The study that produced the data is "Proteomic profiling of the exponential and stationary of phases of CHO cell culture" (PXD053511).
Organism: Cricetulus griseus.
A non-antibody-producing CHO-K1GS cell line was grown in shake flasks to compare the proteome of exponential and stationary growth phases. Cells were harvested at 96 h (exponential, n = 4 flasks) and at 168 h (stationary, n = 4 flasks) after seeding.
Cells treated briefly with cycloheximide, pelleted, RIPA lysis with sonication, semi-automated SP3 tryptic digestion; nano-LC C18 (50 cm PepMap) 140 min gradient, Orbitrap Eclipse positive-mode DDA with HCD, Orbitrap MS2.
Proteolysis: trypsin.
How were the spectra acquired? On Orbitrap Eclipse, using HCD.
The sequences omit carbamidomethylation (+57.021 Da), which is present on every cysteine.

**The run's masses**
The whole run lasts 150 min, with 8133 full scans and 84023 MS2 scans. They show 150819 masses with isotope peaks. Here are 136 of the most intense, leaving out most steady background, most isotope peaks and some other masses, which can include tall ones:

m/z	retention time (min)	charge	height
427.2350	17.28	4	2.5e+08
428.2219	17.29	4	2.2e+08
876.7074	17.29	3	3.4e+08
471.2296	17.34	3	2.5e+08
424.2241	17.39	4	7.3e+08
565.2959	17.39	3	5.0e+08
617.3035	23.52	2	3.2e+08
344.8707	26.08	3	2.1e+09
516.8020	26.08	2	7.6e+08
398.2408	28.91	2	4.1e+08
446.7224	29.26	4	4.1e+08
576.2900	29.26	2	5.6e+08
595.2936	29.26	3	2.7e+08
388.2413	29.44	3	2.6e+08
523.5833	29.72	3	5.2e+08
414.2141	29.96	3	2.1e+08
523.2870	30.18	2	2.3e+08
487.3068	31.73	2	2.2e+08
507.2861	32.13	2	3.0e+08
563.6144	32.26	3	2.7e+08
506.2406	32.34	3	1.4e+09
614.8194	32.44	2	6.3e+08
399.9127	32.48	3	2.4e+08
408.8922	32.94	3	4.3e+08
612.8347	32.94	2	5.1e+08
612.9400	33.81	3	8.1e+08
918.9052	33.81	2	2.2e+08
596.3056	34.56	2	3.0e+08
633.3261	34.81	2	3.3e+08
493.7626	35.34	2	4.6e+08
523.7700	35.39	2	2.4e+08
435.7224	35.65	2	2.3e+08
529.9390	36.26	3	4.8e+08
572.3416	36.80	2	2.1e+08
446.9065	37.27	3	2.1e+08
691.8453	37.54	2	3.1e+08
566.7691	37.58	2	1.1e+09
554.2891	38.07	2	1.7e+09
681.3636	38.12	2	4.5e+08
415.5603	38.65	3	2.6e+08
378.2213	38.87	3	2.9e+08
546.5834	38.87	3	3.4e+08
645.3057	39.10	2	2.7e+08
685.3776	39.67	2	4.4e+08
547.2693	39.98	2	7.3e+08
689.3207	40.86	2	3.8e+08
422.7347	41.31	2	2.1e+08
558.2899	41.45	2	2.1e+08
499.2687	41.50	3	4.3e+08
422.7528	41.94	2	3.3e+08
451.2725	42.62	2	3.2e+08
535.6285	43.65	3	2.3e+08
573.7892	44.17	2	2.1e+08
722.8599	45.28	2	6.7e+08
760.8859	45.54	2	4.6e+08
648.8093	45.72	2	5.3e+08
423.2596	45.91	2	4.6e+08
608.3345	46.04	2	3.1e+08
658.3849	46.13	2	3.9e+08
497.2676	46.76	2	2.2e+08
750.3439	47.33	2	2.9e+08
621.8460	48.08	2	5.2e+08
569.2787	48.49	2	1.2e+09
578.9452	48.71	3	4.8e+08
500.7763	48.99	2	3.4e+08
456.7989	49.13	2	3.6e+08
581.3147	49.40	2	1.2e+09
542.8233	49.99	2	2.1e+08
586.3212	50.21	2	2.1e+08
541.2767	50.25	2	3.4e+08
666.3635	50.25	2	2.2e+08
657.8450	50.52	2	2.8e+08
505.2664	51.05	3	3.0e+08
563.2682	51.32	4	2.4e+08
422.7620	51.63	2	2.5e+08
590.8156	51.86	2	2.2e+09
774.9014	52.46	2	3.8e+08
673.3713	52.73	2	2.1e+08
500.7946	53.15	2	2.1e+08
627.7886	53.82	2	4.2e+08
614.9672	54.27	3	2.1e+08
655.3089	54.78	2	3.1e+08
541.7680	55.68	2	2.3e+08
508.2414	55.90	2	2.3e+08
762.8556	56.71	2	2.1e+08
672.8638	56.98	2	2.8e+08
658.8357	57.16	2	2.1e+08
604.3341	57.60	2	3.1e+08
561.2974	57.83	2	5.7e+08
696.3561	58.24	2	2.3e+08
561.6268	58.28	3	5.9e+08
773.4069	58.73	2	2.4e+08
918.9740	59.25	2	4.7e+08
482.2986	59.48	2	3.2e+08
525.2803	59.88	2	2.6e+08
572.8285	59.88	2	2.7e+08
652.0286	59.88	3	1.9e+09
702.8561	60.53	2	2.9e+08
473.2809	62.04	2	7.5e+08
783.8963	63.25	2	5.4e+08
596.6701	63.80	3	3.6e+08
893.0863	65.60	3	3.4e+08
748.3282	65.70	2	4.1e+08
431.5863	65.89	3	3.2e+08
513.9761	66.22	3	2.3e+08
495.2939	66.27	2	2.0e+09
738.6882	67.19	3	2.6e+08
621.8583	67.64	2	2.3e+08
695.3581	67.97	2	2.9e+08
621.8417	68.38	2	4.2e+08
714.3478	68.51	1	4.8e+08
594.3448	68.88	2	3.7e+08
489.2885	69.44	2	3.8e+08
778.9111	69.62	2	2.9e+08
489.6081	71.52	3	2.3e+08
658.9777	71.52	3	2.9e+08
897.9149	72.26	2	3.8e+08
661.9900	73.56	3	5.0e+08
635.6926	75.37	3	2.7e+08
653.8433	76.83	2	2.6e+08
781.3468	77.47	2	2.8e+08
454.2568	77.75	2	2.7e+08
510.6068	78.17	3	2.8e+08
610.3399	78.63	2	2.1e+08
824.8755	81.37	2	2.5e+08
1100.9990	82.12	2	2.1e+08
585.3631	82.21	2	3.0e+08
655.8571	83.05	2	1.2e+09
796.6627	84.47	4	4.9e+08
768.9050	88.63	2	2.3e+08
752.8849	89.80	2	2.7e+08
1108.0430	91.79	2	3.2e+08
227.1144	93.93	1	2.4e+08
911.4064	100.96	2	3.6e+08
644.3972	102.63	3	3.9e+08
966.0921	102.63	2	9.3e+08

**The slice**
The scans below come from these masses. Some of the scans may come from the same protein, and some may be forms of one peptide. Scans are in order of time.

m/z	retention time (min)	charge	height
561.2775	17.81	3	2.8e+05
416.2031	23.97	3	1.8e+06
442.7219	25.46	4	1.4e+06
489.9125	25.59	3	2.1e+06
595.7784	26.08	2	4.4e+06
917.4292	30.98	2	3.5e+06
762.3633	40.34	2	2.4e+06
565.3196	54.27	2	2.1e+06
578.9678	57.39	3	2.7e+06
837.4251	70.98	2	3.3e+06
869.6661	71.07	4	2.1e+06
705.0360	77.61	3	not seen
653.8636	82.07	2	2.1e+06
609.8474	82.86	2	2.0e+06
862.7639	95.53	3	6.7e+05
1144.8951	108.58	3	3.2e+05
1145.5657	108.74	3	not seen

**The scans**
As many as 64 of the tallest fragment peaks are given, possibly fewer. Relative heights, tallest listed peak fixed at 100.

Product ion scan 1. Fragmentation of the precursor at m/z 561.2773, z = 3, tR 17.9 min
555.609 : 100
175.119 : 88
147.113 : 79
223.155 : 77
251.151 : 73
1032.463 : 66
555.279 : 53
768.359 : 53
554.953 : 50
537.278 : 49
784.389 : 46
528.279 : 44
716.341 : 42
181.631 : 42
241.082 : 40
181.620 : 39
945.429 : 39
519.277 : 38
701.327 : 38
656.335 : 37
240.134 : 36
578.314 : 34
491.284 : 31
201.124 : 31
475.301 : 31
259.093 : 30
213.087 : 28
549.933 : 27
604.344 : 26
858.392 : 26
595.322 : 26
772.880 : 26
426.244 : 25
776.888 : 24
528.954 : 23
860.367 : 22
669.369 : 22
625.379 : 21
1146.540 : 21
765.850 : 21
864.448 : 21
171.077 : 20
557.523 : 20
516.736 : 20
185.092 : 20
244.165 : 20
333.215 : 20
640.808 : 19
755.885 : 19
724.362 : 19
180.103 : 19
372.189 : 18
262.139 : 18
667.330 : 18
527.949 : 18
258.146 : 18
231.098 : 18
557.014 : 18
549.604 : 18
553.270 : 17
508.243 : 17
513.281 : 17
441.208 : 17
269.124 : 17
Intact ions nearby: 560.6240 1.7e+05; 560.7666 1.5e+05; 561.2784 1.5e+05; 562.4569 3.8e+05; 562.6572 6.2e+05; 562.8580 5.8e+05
Best match: HIGTQISSDSHGSIDK
Estimated confidence: confident, 99%
Fragment annotation: y1 147.113; IS internal 201.124; a2 223.155; GSI-H2O internal 240.134; b2 251.151; GSI internal 258.146; y2 262.139; y7^2+ 372.189; y10^2+ 516.736; y5 519.277; b5 537.278; p-H2O^3+ 555.279; p-NH3^3+ 555.609; y6 656.335; y14^2+ 716.341; b15^2+ 768.359; y15^2+ 772.880; y8 858.392; y9 945.429; y10 1032.463

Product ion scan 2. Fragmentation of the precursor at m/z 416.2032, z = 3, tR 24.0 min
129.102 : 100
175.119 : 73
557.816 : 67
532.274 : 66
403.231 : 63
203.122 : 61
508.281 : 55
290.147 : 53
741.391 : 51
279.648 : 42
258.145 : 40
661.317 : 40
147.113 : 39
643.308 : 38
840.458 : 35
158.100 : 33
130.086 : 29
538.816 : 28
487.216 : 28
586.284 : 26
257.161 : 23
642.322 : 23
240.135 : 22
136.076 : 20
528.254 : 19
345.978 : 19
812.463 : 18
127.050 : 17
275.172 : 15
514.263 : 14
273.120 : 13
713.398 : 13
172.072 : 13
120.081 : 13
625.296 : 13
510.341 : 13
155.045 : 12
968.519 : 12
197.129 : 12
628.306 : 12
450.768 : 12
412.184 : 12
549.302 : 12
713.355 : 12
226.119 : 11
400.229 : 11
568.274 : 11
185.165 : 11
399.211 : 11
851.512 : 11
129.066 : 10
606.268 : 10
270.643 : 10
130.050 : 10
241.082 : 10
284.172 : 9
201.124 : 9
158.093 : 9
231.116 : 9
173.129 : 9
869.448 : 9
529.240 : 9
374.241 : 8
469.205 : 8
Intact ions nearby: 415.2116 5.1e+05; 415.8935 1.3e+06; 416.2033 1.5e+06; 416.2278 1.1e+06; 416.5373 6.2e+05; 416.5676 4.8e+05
Best match: DGKEGVEEIDR
Estimated confidence: confident, 99%
Fragment annotation: b2-H2O 155.045; y1-NH3 158.093; y1 175.119; y2-NH3 273.120; y2 290.147; y3 403.231; b4-H2O 412.184; b5-H2O 469.205; b5 487.216; y4-H2O 514.263; y4 532.274; b6-H2O 568.274; b6 586.284; y5-H2O 643.308; y5 661.317

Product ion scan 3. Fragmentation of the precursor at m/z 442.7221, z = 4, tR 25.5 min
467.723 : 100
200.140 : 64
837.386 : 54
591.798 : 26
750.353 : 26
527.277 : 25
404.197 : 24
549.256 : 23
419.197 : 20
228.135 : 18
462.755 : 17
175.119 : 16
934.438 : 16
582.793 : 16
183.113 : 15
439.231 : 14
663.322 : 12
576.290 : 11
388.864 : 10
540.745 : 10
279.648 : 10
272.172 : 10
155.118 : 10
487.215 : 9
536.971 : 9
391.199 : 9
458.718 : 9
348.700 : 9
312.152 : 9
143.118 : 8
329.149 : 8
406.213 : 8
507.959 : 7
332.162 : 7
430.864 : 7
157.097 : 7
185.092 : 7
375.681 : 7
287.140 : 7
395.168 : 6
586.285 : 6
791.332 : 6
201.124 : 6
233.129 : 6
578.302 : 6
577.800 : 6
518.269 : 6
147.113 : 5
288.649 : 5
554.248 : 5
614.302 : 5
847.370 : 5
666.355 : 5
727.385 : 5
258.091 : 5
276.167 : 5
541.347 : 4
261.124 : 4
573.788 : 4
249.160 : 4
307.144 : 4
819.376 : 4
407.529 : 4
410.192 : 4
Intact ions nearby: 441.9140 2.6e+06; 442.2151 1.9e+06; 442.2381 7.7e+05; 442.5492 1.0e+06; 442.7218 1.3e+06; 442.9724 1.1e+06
Against scan 2, the neutral mass is about 521.27 Da heavier. Shared peaks include scan 2's b5, b6 and y1.
Best match: DGKEGVEEIDRHVER
Estimated confidence: confident, 99%
Fragment annotation: y1 175.119; y5^2+ 348.700; y6^2+ 406.213; y7^2+ 462.755; b5 487.215; y8-H2O^2+ 518.269; y8^2+ 527.277; y9-H2O^2+ 582.793; b6 586.285; y9^2+ 591.798
Likely interfering peptide: NLYPSSSHYTR (3+, m/z 442.22): b2 228.135; y2 276.167; b3 391.199; y3 439.231; y4 576.290; y5 663.322; y6 750.353; y7 837.386; y8 934.438

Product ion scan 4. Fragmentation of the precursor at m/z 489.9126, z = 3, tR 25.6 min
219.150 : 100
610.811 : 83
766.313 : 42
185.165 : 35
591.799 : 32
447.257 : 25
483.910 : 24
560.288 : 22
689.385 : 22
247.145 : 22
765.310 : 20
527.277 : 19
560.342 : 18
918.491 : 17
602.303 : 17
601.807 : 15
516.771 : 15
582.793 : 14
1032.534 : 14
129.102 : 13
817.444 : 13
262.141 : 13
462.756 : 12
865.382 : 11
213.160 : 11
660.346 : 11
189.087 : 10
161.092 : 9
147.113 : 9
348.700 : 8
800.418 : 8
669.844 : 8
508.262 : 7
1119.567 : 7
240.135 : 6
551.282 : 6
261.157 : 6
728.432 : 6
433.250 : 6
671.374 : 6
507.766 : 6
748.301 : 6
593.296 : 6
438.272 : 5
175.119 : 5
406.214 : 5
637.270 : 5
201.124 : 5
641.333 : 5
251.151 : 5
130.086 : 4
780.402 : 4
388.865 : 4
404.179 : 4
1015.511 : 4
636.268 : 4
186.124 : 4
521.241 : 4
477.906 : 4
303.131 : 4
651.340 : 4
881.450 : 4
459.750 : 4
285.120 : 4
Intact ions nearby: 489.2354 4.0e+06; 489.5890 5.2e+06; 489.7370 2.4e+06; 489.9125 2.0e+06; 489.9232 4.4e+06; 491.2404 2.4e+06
Compared with scan 3, the neutral mass is about 300.14 Da lighter. Recurring here: that scan's y1, y5^2+, y6^2+, y7^2+, y8^2+ and y9^2+.
Best match: EGVEEIDRHVER
Estimated confidence: confident, 99%
Fragment annotation: y1 175.119; y5^2+ 348.700; y6^2+ 406.214; y7^2+ 462.756; p-H2O^3+ 483.910; y8^2+ 527.277; b10^2+ 582.793; y9^2+ 591.799; y10^2+ 641.333; y11^2+ 669.844
Likely interfering peptide: FVTSNTQELGKDK (3+, m/z 489.59): y1 147.113; b2 247.145; y2 262.141; y4 447.257; y5 560.342; y6 689.385; y7 817.444; y8 918.491; y9 1032.534; y10 1119.567

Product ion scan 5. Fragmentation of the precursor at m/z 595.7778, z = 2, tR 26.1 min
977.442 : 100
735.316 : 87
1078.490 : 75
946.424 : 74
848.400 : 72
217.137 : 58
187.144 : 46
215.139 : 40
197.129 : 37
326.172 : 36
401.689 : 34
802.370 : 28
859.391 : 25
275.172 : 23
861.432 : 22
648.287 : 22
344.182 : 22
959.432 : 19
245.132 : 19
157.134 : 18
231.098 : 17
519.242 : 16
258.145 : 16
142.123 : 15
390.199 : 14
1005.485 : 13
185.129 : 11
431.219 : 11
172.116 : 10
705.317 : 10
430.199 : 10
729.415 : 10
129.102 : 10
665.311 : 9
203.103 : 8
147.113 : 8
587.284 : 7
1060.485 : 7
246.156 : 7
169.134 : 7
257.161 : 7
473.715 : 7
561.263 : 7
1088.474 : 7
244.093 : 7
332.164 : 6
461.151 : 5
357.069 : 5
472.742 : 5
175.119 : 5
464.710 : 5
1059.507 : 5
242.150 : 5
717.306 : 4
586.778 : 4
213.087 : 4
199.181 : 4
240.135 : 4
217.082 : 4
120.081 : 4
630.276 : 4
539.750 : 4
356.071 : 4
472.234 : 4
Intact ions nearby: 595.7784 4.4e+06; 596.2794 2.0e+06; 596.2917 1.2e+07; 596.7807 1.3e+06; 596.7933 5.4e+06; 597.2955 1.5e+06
Best match: MLSGPGSEGEAR
Estimated confidence: confident, 99%
Fragment annotation: y1 175.119; a2 217.137; LSG-H2O internal 240.135; b2 245.132; y2 246.156; LSG internal 258.145; b3 332.164; y8^2+ 401.689; y9^2+ 430.199; y10-H2O^2+ 464.710; y10^2+ 473.715; y5 561.263; p-H2O^2+ 586.778; y7 705.317; y8 802.370; y9 859.391; y10 946.424; y11 1059.507
Likely interfering peptide: ITELSEEDQK (2+, m/z 596.29): y1 147.113; b2 215.139; y2 275.172; b3 344.182; y3 390.199; y4 519.242; y5 648.287; y6 735.316; y7 848.400; y8 977.442; y9 1078.490

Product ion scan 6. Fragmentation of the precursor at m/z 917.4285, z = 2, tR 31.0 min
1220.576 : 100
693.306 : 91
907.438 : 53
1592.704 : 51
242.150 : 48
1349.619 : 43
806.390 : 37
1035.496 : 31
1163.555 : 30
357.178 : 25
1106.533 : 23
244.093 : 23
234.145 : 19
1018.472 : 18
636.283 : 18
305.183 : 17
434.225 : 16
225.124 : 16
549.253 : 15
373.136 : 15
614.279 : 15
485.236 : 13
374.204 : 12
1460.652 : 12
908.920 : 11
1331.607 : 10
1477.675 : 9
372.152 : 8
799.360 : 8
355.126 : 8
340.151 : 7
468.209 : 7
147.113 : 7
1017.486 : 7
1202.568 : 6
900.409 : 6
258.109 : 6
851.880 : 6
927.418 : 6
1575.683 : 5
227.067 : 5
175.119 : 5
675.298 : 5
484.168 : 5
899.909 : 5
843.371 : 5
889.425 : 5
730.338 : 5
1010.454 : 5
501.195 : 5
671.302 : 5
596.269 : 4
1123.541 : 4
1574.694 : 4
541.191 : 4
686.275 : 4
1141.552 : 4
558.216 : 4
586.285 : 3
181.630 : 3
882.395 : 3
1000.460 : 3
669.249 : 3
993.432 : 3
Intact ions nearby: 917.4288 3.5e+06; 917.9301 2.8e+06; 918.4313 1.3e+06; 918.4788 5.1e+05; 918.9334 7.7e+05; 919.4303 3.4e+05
Best match: LQDQEGGAQTLGSDEASK
Estimated confidence: confident, 99%
Fragment annotation: y1 147.113; b2-NH3 225.124; y2 234.145; b2 242.150; QD internal 244.093; QE internal 258.109; y3 305.183; b3-NH3 340.151; DQE-H2O internal 355.126; b3 357.178; QDQ internal 372.152; DQE internal 373.136; y4 434.225; b4-NH3 468.209; b4 485.236; QDQE internal 501.195; y5 549.253; a5 586.285; b5-H2O 596.269; b5 614.279; y6 636.283; b6 671.302; y7-H2O 675.298; y7 693.306; y15-H2O^2+ 730.338; b8 799.360; y8 806.390; y17-H2O^2+ 851.880; y9-H2O 889.425; y9 907.438; p-NH3^2+ 908.920; b9 927.418; b10-H2O 1010.454; y10-H2O 1017.486; y10-NH3 1018.472; y10 1035.496; y11 1106.533; b11-H2O 1123.541; b11 1141.552; y12 1163.555; y13-H2O 1202.568; y13 1220.576; y14-H2O 1331.607; y14 1349.619; y15-NH3 1460.652; y15 1477.675; y16-H2O 1574.694; y16-NH3 1575.683; y16 1592.704

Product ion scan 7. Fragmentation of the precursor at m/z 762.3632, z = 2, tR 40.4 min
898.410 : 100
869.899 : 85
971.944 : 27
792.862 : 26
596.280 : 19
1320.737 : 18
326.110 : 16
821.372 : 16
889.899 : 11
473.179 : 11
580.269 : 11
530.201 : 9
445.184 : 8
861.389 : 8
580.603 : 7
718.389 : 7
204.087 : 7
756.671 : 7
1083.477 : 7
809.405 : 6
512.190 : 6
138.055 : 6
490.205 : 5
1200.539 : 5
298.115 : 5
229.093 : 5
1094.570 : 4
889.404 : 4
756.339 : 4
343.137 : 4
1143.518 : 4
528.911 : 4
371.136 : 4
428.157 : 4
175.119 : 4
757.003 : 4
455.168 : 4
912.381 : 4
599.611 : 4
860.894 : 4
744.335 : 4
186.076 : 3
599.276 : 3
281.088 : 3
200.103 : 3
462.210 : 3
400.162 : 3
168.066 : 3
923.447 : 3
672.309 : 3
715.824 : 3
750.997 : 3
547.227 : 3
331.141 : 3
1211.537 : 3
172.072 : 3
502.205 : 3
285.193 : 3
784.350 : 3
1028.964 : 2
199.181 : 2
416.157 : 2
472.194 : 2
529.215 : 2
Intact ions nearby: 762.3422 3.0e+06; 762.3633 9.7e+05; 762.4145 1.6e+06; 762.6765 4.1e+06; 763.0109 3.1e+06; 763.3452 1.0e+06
Best match: AGALQCNPSDVYTK
Estimated confidence: probable, 90%
Fragment annotation: b3 200.103; y7 809.405; y8 923.447; y9 1083.477; y10 1211.537

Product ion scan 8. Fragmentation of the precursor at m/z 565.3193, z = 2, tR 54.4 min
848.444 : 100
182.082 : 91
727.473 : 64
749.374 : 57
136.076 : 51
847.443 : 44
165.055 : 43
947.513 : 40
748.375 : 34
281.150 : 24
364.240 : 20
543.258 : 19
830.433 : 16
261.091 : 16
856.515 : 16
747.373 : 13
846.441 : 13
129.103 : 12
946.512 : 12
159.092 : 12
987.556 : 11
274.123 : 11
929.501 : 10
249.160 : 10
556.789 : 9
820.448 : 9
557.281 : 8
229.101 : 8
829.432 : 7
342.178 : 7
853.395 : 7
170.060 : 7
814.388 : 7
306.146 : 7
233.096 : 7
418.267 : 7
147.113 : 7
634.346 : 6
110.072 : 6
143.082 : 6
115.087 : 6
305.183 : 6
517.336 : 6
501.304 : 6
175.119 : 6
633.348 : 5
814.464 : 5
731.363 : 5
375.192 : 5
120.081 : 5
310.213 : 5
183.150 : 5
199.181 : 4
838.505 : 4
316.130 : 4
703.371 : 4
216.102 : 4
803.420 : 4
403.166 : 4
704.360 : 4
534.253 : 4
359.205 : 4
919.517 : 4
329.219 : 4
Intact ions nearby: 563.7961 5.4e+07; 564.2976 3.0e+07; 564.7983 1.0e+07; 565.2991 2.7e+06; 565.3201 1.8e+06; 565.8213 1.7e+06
Best match: AAMEPIVISAK
Estimated confidence: confident, 99%
Fragment annotation: a2 115.087; y1-H2O 129.103; b2 143.082; y1 147.113; b3 274.123; y3 305.183; y7^2+ 364.240; b4 403.166; y4 418.267; y5 517.336; y7 727.473; y8-H2O 838.505; y8 856.515; y9 987.556

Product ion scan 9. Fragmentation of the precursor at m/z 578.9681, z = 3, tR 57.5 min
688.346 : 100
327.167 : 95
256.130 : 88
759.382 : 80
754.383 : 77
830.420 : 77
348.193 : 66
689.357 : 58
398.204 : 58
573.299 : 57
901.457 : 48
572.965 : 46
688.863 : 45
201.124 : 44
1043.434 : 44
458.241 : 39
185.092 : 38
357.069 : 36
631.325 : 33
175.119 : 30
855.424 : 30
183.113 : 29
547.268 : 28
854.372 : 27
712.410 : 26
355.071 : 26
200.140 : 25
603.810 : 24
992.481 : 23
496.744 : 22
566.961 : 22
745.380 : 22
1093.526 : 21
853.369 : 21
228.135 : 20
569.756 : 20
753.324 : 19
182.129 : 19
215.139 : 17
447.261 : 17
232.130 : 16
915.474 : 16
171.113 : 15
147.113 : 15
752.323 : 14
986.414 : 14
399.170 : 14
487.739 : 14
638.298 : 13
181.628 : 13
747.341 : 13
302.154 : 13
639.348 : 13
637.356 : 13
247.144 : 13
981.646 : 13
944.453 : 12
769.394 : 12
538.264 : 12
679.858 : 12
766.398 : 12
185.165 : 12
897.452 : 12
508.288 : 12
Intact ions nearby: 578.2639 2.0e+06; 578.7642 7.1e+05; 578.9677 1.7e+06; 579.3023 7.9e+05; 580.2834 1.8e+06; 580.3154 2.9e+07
Best match: QVMGLITHTDSTYIR
Estimated confidence: confident, 99%
Fragment annotation: y1 175.119; a2 200.140; b2 228.135; MGL internal 302.154; b4-NH3 399.170; y8-H2O^2+ 487.739; y8^2+ 496.744; y9-H2O^2+ 538.264; y9^2+ 547.268; p-H2O^3+ 572.965; p-H2O^3+ 13C 573.299; y10^2+ 603.810; y5 639.348; y12-H2O^2+ 679.858; y12^2+ 688.863; y13-H2O^2+ 745.380; y7 855.424; y8 992.481; y9 1093.526

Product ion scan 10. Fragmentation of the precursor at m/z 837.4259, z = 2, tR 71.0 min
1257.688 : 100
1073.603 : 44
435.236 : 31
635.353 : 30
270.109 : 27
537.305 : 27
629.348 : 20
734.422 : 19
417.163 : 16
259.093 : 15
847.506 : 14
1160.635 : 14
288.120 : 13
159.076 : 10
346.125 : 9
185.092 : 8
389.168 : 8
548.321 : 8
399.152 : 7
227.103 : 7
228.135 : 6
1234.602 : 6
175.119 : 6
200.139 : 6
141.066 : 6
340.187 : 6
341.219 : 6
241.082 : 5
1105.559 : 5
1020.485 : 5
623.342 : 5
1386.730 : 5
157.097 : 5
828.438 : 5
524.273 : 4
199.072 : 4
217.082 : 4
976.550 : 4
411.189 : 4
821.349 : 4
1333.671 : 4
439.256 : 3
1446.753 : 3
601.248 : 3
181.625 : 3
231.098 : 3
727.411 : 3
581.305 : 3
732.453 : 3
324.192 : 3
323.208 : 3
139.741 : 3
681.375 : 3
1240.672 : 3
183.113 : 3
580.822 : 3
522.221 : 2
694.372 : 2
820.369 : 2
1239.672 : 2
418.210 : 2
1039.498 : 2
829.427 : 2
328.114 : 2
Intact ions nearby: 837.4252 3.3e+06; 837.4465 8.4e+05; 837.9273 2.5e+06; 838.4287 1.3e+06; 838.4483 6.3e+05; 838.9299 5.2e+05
Best match: ASEEPSPELVSLPYR
Estimated confidence: confident, 99%
Fragment annotation: b2-H2O 141.066; PS-CO internal 157.097; b2 159.076; y1 175.119; PS internal 185.092; SE-H2O internal 199.072; SE internal 217.082; EP internal 227.103; EE-CO internal 231.098; EE-H2O internal 241.082; EE internal 259.093; b3-H2O 270.109; b3 288.120; SEE-H2O internal 328.114; PEL internal 340.187; SEE internal 346.125; a4 389.168; b4-H2O 399.152; EPSP internal 411.189; b4 417.163; y3-NH3 418.210; y3 435.236; PELV internal 439.256; PSPEL internal 524.273; y9^2+ 537.305; y4 548.321; y10^2+ 580.822; b6 601.248; PSPELV internal 623.342; y11^2+ 629.348; y5 635.353; y6 734.422; y7 847.506; y8 976.550; b10 1039.498; y9 1073.603; y10 1160.635; y11-H2O 1239.672; y11-NH3 1240.672; y11 1257.688; y12 1386.730
Likely interfering peptide: QVLVETEDAAGIAVMK (2+, m/z 837.44): b2 228.135; b3 341.219; y11 1105.559; y12 1234.602; y13 1333.671; y14 1446.753

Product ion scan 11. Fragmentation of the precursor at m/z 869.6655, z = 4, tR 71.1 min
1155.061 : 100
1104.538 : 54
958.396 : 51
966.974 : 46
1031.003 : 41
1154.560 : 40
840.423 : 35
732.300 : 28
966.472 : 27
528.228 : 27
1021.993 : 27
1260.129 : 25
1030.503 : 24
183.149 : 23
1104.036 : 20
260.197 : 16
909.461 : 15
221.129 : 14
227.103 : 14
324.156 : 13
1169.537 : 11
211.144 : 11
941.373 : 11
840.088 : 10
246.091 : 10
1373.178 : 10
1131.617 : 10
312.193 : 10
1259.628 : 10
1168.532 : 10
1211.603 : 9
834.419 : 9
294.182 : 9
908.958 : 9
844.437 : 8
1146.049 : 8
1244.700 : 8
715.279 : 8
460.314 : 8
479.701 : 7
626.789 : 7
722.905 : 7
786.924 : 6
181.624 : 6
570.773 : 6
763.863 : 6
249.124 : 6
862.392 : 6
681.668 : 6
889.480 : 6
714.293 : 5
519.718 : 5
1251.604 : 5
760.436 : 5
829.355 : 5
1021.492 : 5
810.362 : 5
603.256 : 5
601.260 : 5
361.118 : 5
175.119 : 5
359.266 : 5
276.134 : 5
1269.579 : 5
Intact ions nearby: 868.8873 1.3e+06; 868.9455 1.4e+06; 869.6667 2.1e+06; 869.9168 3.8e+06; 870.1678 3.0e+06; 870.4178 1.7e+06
Best match: MNDNKEPEPITFQDEDEAQLNKENWTVIK
Estimated confidence: confident, 99%
Fragment annotation: PI-CO internal 183.149; PI internal 211.144; TF-CO internal 221.129; EP internal 227.103; b2 246.091; TF internal 249.124; y2 260.197; FQ internal 276.134; PIT-H2O internal 294.182; PIT internal 312.193; PEP internal 324.156; y3 359.266; b3 361.118; y4 460.314; b8^2+ 479.701; b9-NH3^2+ 519.718; b9^2+ 528.228; b5 603.256; b6-H2O 714.293; b6-NH3 715.279; b6 732.300; y6 760.436; y13^2+ 786.924; b7 829.355; y21^3+ 840.088; y14^2+ 844.437; y7 889.480; y15^2+ 908.958; y15^2+ 13C 909.461; b8-NH3 941.373; b8 958.396; y16^2+ 966.472; y16^2+ 13C 966.974; y17-H2O^2+ 1021.492; y17-NH3^2+ 1021.993; y17^2+ 1030.503; y17^2+ 13C 1031.003; y18^2+ 1104.036; y9 1131.617; y19-NH3^2+ 1146.049; y19^2+ 1154.560; y19^2+ 13C 1155.061; b10 1168.532; b10 13C 1169.537; y10 1244.700; y21^2+ 1259.628; y21^2+ 13C 1260.129; b11 1269.579

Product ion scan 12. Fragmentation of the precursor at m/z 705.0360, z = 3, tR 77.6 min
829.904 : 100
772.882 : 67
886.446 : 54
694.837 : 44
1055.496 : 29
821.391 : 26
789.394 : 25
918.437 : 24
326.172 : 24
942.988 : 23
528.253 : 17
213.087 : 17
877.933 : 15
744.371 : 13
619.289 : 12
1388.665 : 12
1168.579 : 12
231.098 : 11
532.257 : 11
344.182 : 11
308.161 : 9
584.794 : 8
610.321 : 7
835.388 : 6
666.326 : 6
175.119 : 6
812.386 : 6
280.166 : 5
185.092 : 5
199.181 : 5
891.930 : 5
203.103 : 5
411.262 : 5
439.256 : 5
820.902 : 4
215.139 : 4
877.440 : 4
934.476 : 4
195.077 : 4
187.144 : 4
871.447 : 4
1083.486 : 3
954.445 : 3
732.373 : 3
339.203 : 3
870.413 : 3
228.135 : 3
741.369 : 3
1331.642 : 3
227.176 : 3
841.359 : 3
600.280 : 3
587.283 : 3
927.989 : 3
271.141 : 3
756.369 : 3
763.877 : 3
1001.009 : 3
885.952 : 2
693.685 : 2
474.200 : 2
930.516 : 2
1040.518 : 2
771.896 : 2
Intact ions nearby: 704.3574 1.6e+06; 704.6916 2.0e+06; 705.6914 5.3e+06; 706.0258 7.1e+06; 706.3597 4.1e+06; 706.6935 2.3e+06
Best match: ITQEVLGAHDGGVFGLCALR
Estimated confidence: probable, 90%
Fragment annotation: y1 175.119; a2 187.144; b2 215.139; b3-NH3 326.172; b15-H2O^2+ 732.373; b15^2+ 741.369; y15^2+ 771.896; y17-NH3^2+ 877.440; b17^2+ 877.933; y17^2+ 885.952
Likely interfering peptide: ETLLNGVGYLHEGLSPMER (3+, m/z 705.69): b2 231.098; b3 344.182; y4 532.257; y5 619.289; y7 789.394; y8 918.437; y9 1055.496; y10 1168.579; y11 1331.642; y12 1388.665

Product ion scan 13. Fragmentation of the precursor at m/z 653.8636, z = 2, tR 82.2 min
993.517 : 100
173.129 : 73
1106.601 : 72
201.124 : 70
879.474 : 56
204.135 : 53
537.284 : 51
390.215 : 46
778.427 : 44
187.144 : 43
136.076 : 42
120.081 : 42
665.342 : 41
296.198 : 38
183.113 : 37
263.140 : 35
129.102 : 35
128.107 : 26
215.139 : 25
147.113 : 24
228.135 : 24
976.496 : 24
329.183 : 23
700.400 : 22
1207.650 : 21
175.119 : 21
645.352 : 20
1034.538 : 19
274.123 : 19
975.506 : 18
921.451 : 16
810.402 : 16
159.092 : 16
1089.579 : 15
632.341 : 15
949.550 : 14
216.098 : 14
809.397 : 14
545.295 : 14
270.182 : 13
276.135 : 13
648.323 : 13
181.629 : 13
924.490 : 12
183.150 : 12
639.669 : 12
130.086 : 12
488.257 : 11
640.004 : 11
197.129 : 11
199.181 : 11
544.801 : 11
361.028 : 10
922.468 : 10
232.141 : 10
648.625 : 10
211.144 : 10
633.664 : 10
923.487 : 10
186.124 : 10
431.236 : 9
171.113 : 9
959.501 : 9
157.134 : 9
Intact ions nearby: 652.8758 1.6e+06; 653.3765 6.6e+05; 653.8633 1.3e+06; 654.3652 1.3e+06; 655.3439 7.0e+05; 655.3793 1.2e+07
Best match: VTLNTLQFWGK
Estimated confidence: confident, 99%
Fragment annotation: F immonium 120.081; y1-H2O 129.102; y1-NH3 130.086; y1 147.113; W immonium 159.092; a2 173.129; b2-H2O 183.113; y2-H2O 186.124; TL-CO internal 187.144; TL-H2O internal 197.129; b2 201.124; y2 204.135; TL internal 215.139; NT internal 216.098; LN internal 228.135; QF internal 276.135; b3-H2O 296.198; TLN internal 329.183; y3 390.215; y7-H2O^2+ 431.236; y8-H2O^2+ 488.257; y4 537.284; y9-H2O^2+ 544.801; y9-NH3^2+ 545.295; p-NH3^2+ 645.352; y5 665.342; y6 778.427; y7 879.474; y8-H2O 975.506; y8-NH3 976.496; y8 993.517; y9-NH3 1089.579; y9 1106.601; y10 1207.650

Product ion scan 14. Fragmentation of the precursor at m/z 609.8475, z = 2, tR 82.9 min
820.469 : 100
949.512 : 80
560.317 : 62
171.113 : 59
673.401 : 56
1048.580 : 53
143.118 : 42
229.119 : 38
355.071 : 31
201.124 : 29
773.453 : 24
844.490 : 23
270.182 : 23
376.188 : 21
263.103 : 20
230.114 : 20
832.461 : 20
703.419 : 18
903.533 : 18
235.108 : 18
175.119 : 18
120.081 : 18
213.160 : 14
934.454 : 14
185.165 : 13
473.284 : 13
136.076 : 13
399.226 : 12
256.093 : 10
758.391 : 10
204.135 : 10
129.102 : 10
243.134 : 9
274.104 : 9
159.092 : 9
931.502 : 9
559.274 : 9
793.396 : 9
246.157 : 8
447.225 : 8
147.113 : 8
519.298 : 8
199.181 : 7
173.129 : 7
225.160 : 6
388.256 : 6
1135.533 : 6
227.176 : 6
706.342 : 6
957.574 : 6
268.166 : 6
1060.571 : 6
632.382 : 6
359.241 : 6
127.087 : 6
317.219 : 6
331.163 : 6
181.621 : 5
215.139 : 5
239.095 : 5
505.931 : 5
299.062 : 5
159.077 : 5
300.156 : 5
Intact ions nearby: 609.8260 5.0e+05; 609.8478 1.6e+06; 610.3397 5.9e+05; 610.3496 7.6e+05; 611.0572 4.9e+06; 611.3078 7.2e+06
Best match: AVVEFLSNLAR
Estimated confidence: confident, 99%
Fragment annotation: F immonium 120.081; a2 143.118; b2 171.113; LS-CO internal 173.129; y1 175.119; LS internal 201.124; VE internal 229.119; y2 246.157; b3 270.182; y3 359.241; VEF internal 376.188; b4 399.226; y4 473.284; y5 560.317; y6 673.401; y7 820.469; y8-H2O 931.502; y8 949.512; y9 1048.580
Likely interfering peptide: VWDLFPEADK (2+, m/z 610.30): y1 147.113; y5 559.274; y6 706.342; b6 758.391; y8 934.454

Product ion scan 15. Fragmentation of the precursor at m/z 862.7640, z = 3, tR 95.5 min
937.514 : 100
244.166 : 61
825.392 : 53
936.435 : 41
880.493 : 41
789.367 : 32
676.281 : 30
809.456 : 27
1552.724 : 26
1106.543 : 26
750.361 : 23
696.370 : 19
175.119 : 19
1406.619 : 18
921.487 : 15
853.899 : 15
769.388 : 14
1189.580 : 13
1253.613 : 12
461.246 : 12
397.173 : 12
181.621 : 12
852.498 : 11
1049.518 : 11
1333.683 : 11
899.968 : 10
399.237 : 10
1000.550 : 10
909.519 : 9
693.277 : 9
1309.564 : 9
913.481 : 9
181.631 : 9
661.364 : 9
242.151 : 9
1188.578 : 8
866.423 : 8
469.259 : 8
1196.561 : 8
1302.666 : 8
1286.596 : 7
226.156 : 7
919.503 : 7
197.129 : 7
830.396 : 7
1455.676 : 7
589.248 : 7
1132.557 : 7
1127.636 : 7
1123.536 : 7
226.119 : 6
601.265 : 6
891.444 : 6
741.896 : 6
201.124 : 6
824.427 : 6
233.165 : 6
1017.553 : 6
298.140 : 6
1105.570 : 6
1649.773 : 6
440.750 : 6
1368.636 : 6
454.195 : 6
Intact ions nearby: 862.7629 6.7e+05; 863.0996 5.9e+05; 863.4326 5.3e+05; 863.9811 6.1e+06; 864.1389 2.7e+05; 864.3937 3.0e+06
Best match: ERIPEALAGPPSDFGLFLSDDDPK
Estimated confidence: confident, 99%
Fragment annotation: LS internal 201.124; AGP internal 226.119; y2-H2O 226.156; LAG internal 242.151; y2 244.166; PEA internal 298.140; PPSD internal 397.173; b3 399.237; b8^2+ 440.750; b9^2+ 469.259; y5 589.248; PPSDFG internal 601.265; y6 676.281; b6 696.370; b15^2+ 769.388; y7 789.367; b7 809.456; y15^2+ 825.392; a8 852.498; y16^2+ 853.899; b8 880.493; a9 909.519; b9-H2O 919.503; y8 936.435; b9 937.514; y9 1049.518; y10 1106.543; y11 1253.613; b13 1333.683; y12 1368.636; y13 1455.676; y14 1552.724; y15 1649.773

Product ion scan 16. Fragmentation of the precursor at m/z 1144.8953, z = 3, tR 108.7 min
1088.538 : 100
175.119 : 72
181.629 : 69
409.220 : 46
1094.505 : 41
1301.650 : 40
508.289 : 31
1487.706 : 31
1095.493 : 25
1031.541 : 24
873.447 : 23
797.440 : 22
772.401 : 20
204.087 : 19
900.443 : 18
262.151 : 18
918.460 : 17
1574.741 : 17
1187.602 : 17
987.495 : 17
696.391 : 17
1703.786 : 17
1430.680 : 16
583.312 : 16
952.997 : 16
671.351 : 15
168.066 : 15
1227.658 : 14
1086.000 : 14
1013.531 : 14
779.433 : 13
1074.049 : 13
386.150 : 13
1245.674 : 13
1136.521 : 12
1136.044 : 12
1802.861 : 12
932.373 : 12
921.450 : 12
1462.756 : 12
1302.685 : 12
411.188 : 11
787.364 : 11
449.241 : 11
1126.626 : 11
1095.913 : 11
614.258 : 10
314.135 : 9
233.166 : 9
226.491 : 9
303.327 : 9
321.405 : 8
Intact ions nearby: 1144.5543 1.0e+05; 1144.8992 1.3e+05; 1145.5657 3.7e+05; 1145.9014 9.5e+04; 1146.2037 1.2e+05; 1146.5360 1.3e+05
Best match: LSFTPDGSLLLTPAGCVESGENVTNTTYVFSR
Estimated confidence: confident, 99%
Fragment annotation: y1 175.119; y2 262.151; TPD internal 314.135; PAGC internal 386.150; y3 409.220; b4 449.241; y4 508.289; PDGSLL internal 583.312; PAGCVE internal 614.258; y5 671.351; y6 772.401; b8-H2O 787.364; y7 873.447; b9-H2O 900.443; b9 918.460; y8 987.495; b10-H2O 1013.531; b10 1031.541; y20-NH3^2+ 1086.000; y9 1088.538; y20^2+ 1094.505; b11-H2O 1126.626; y21-NH3^2+ 1136.521; y10 1187.602; b12-H2O 1227.658; b12 1245.674; y11 1301.650; y12 1430.680; y13 1487.706; y14 1574.741; y15 1703.786; y16 1802.861

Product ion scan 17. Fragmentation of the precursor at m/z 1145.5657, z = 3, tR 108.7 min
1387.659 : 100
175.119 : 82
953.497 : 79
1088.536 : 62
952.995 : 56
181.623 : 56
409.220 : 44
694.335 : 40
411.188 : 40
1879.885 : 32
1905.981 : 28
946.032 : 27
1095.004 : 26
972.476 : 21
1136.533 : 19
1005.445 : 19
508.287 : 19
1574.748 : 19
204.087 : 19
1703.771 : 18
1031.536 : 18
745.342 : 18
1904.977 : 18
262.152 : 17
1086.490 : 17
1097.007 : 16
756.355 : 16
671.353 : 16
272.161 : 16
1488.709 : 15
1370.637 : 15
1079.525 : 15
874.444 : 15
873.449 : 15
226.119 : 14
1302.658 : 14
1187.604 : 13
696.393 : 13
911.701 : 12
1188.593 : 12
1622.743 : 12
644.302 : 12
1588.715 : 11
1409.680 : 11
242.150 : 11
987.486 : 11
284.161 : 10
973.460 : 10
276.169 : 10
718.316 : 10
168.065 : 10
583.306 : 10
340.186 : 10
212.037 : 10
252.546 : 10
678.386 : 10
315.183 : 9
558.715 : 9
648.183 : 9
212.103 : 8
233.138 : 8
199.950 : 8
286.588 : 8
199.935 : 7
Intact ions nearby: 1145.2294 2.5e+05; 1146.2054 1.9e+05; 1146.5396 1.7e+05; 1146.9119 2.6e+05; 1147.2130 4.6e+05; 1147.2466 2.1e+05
Best match: LSFTPDGSLLLTPAGCVESGENVTNTTYVFSR picked at isotope +2
Estimated confidence: probable, 90%
Fragment annotation: y1 175.119; PAG internal 226.119; y2 262.152; y3 409.220; y4 508.287; PDGSLL internal 583.306; y5 671.353; y7 873.449; y8 987.486; b10 1031.536; y9 1088.536; y10 1187.604; y14 1574.748; y15 1703.771

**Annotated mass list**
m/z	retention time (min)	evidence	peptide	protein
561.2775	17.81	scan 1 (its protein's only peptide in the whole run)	HIGTQISSDSHGSIDK	Uncharacterized protein KIAA0947 (G3HC93) (rests on one peptide)
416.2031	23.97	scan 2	DGKEGVEEIDR	Prpf38b
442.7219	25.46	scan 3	DGKEGVEEIDRHVER	Prpf38b
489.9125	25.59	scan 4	EGVEEIDRHVER	Prpf38b
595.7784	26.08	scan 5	MLSGPGSEGEAR	Chaf1b
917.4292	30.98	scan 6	LQDQEGGAQTLGSDEASK	Chaf1b
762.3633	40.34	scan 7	AGALQCNPSDVYTK	Tln1
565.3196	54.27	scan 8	AAMEPIVISAK	Tln1
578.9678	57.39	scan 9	QVMGLITHTDSTYIR	Prpf38b
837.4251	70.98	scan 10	ASEEPSPELVSLPYR	Chaf1b
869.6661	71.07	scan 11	MNDNKEPEPITFQDEDEAQLNKENWTVIK	Chaf1b
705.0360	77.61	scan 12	ITQEVLGAHDGGVFGLCALR	Eml2
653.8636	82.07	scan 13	VTLNTLQFWGK	Chaf1b
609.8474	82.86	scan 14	AVVEFLSNLAR	Chaf1b
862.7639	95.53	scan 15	ERIPEALAGPPSDFGLFLSDDDPK	Tln1
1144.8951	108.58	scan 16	LSFTPDGSLLLTPAGCVESGENVTNTTYVFSR	Chaf1b
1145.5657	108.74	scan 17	LSFTPDGSLLLTPAGCVESGENVTNTTYVFSR picked at isotope +2	Chaf1b

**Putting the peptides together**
- Scans 2, 3, 4 and 9: 4 peptides of Pre-mRNA-splicing factor 38B (Prpf38b, A0A061INW6). These scans cover residues 147-161 and 246-260 of its 547 residues.
- Scans 5, 6, 10, 11, 13, 14, 16 and 17: 7 peptides of Chromatin assembly factor 1 subunit B (Chaf1b, A0A061I7A8). These scans cover residues 54-64, 95-123, 212-223, 240-271, 309-323, 491-501 and 554-571 of its 573 residues.
- Scans 7, 8 and 15: 3 peptides of Talin 1 (Tln1, A0A8C2MVT2). These scans cover residues 34-57, 1594-1604 and 1934-1947 of its 2541 residues.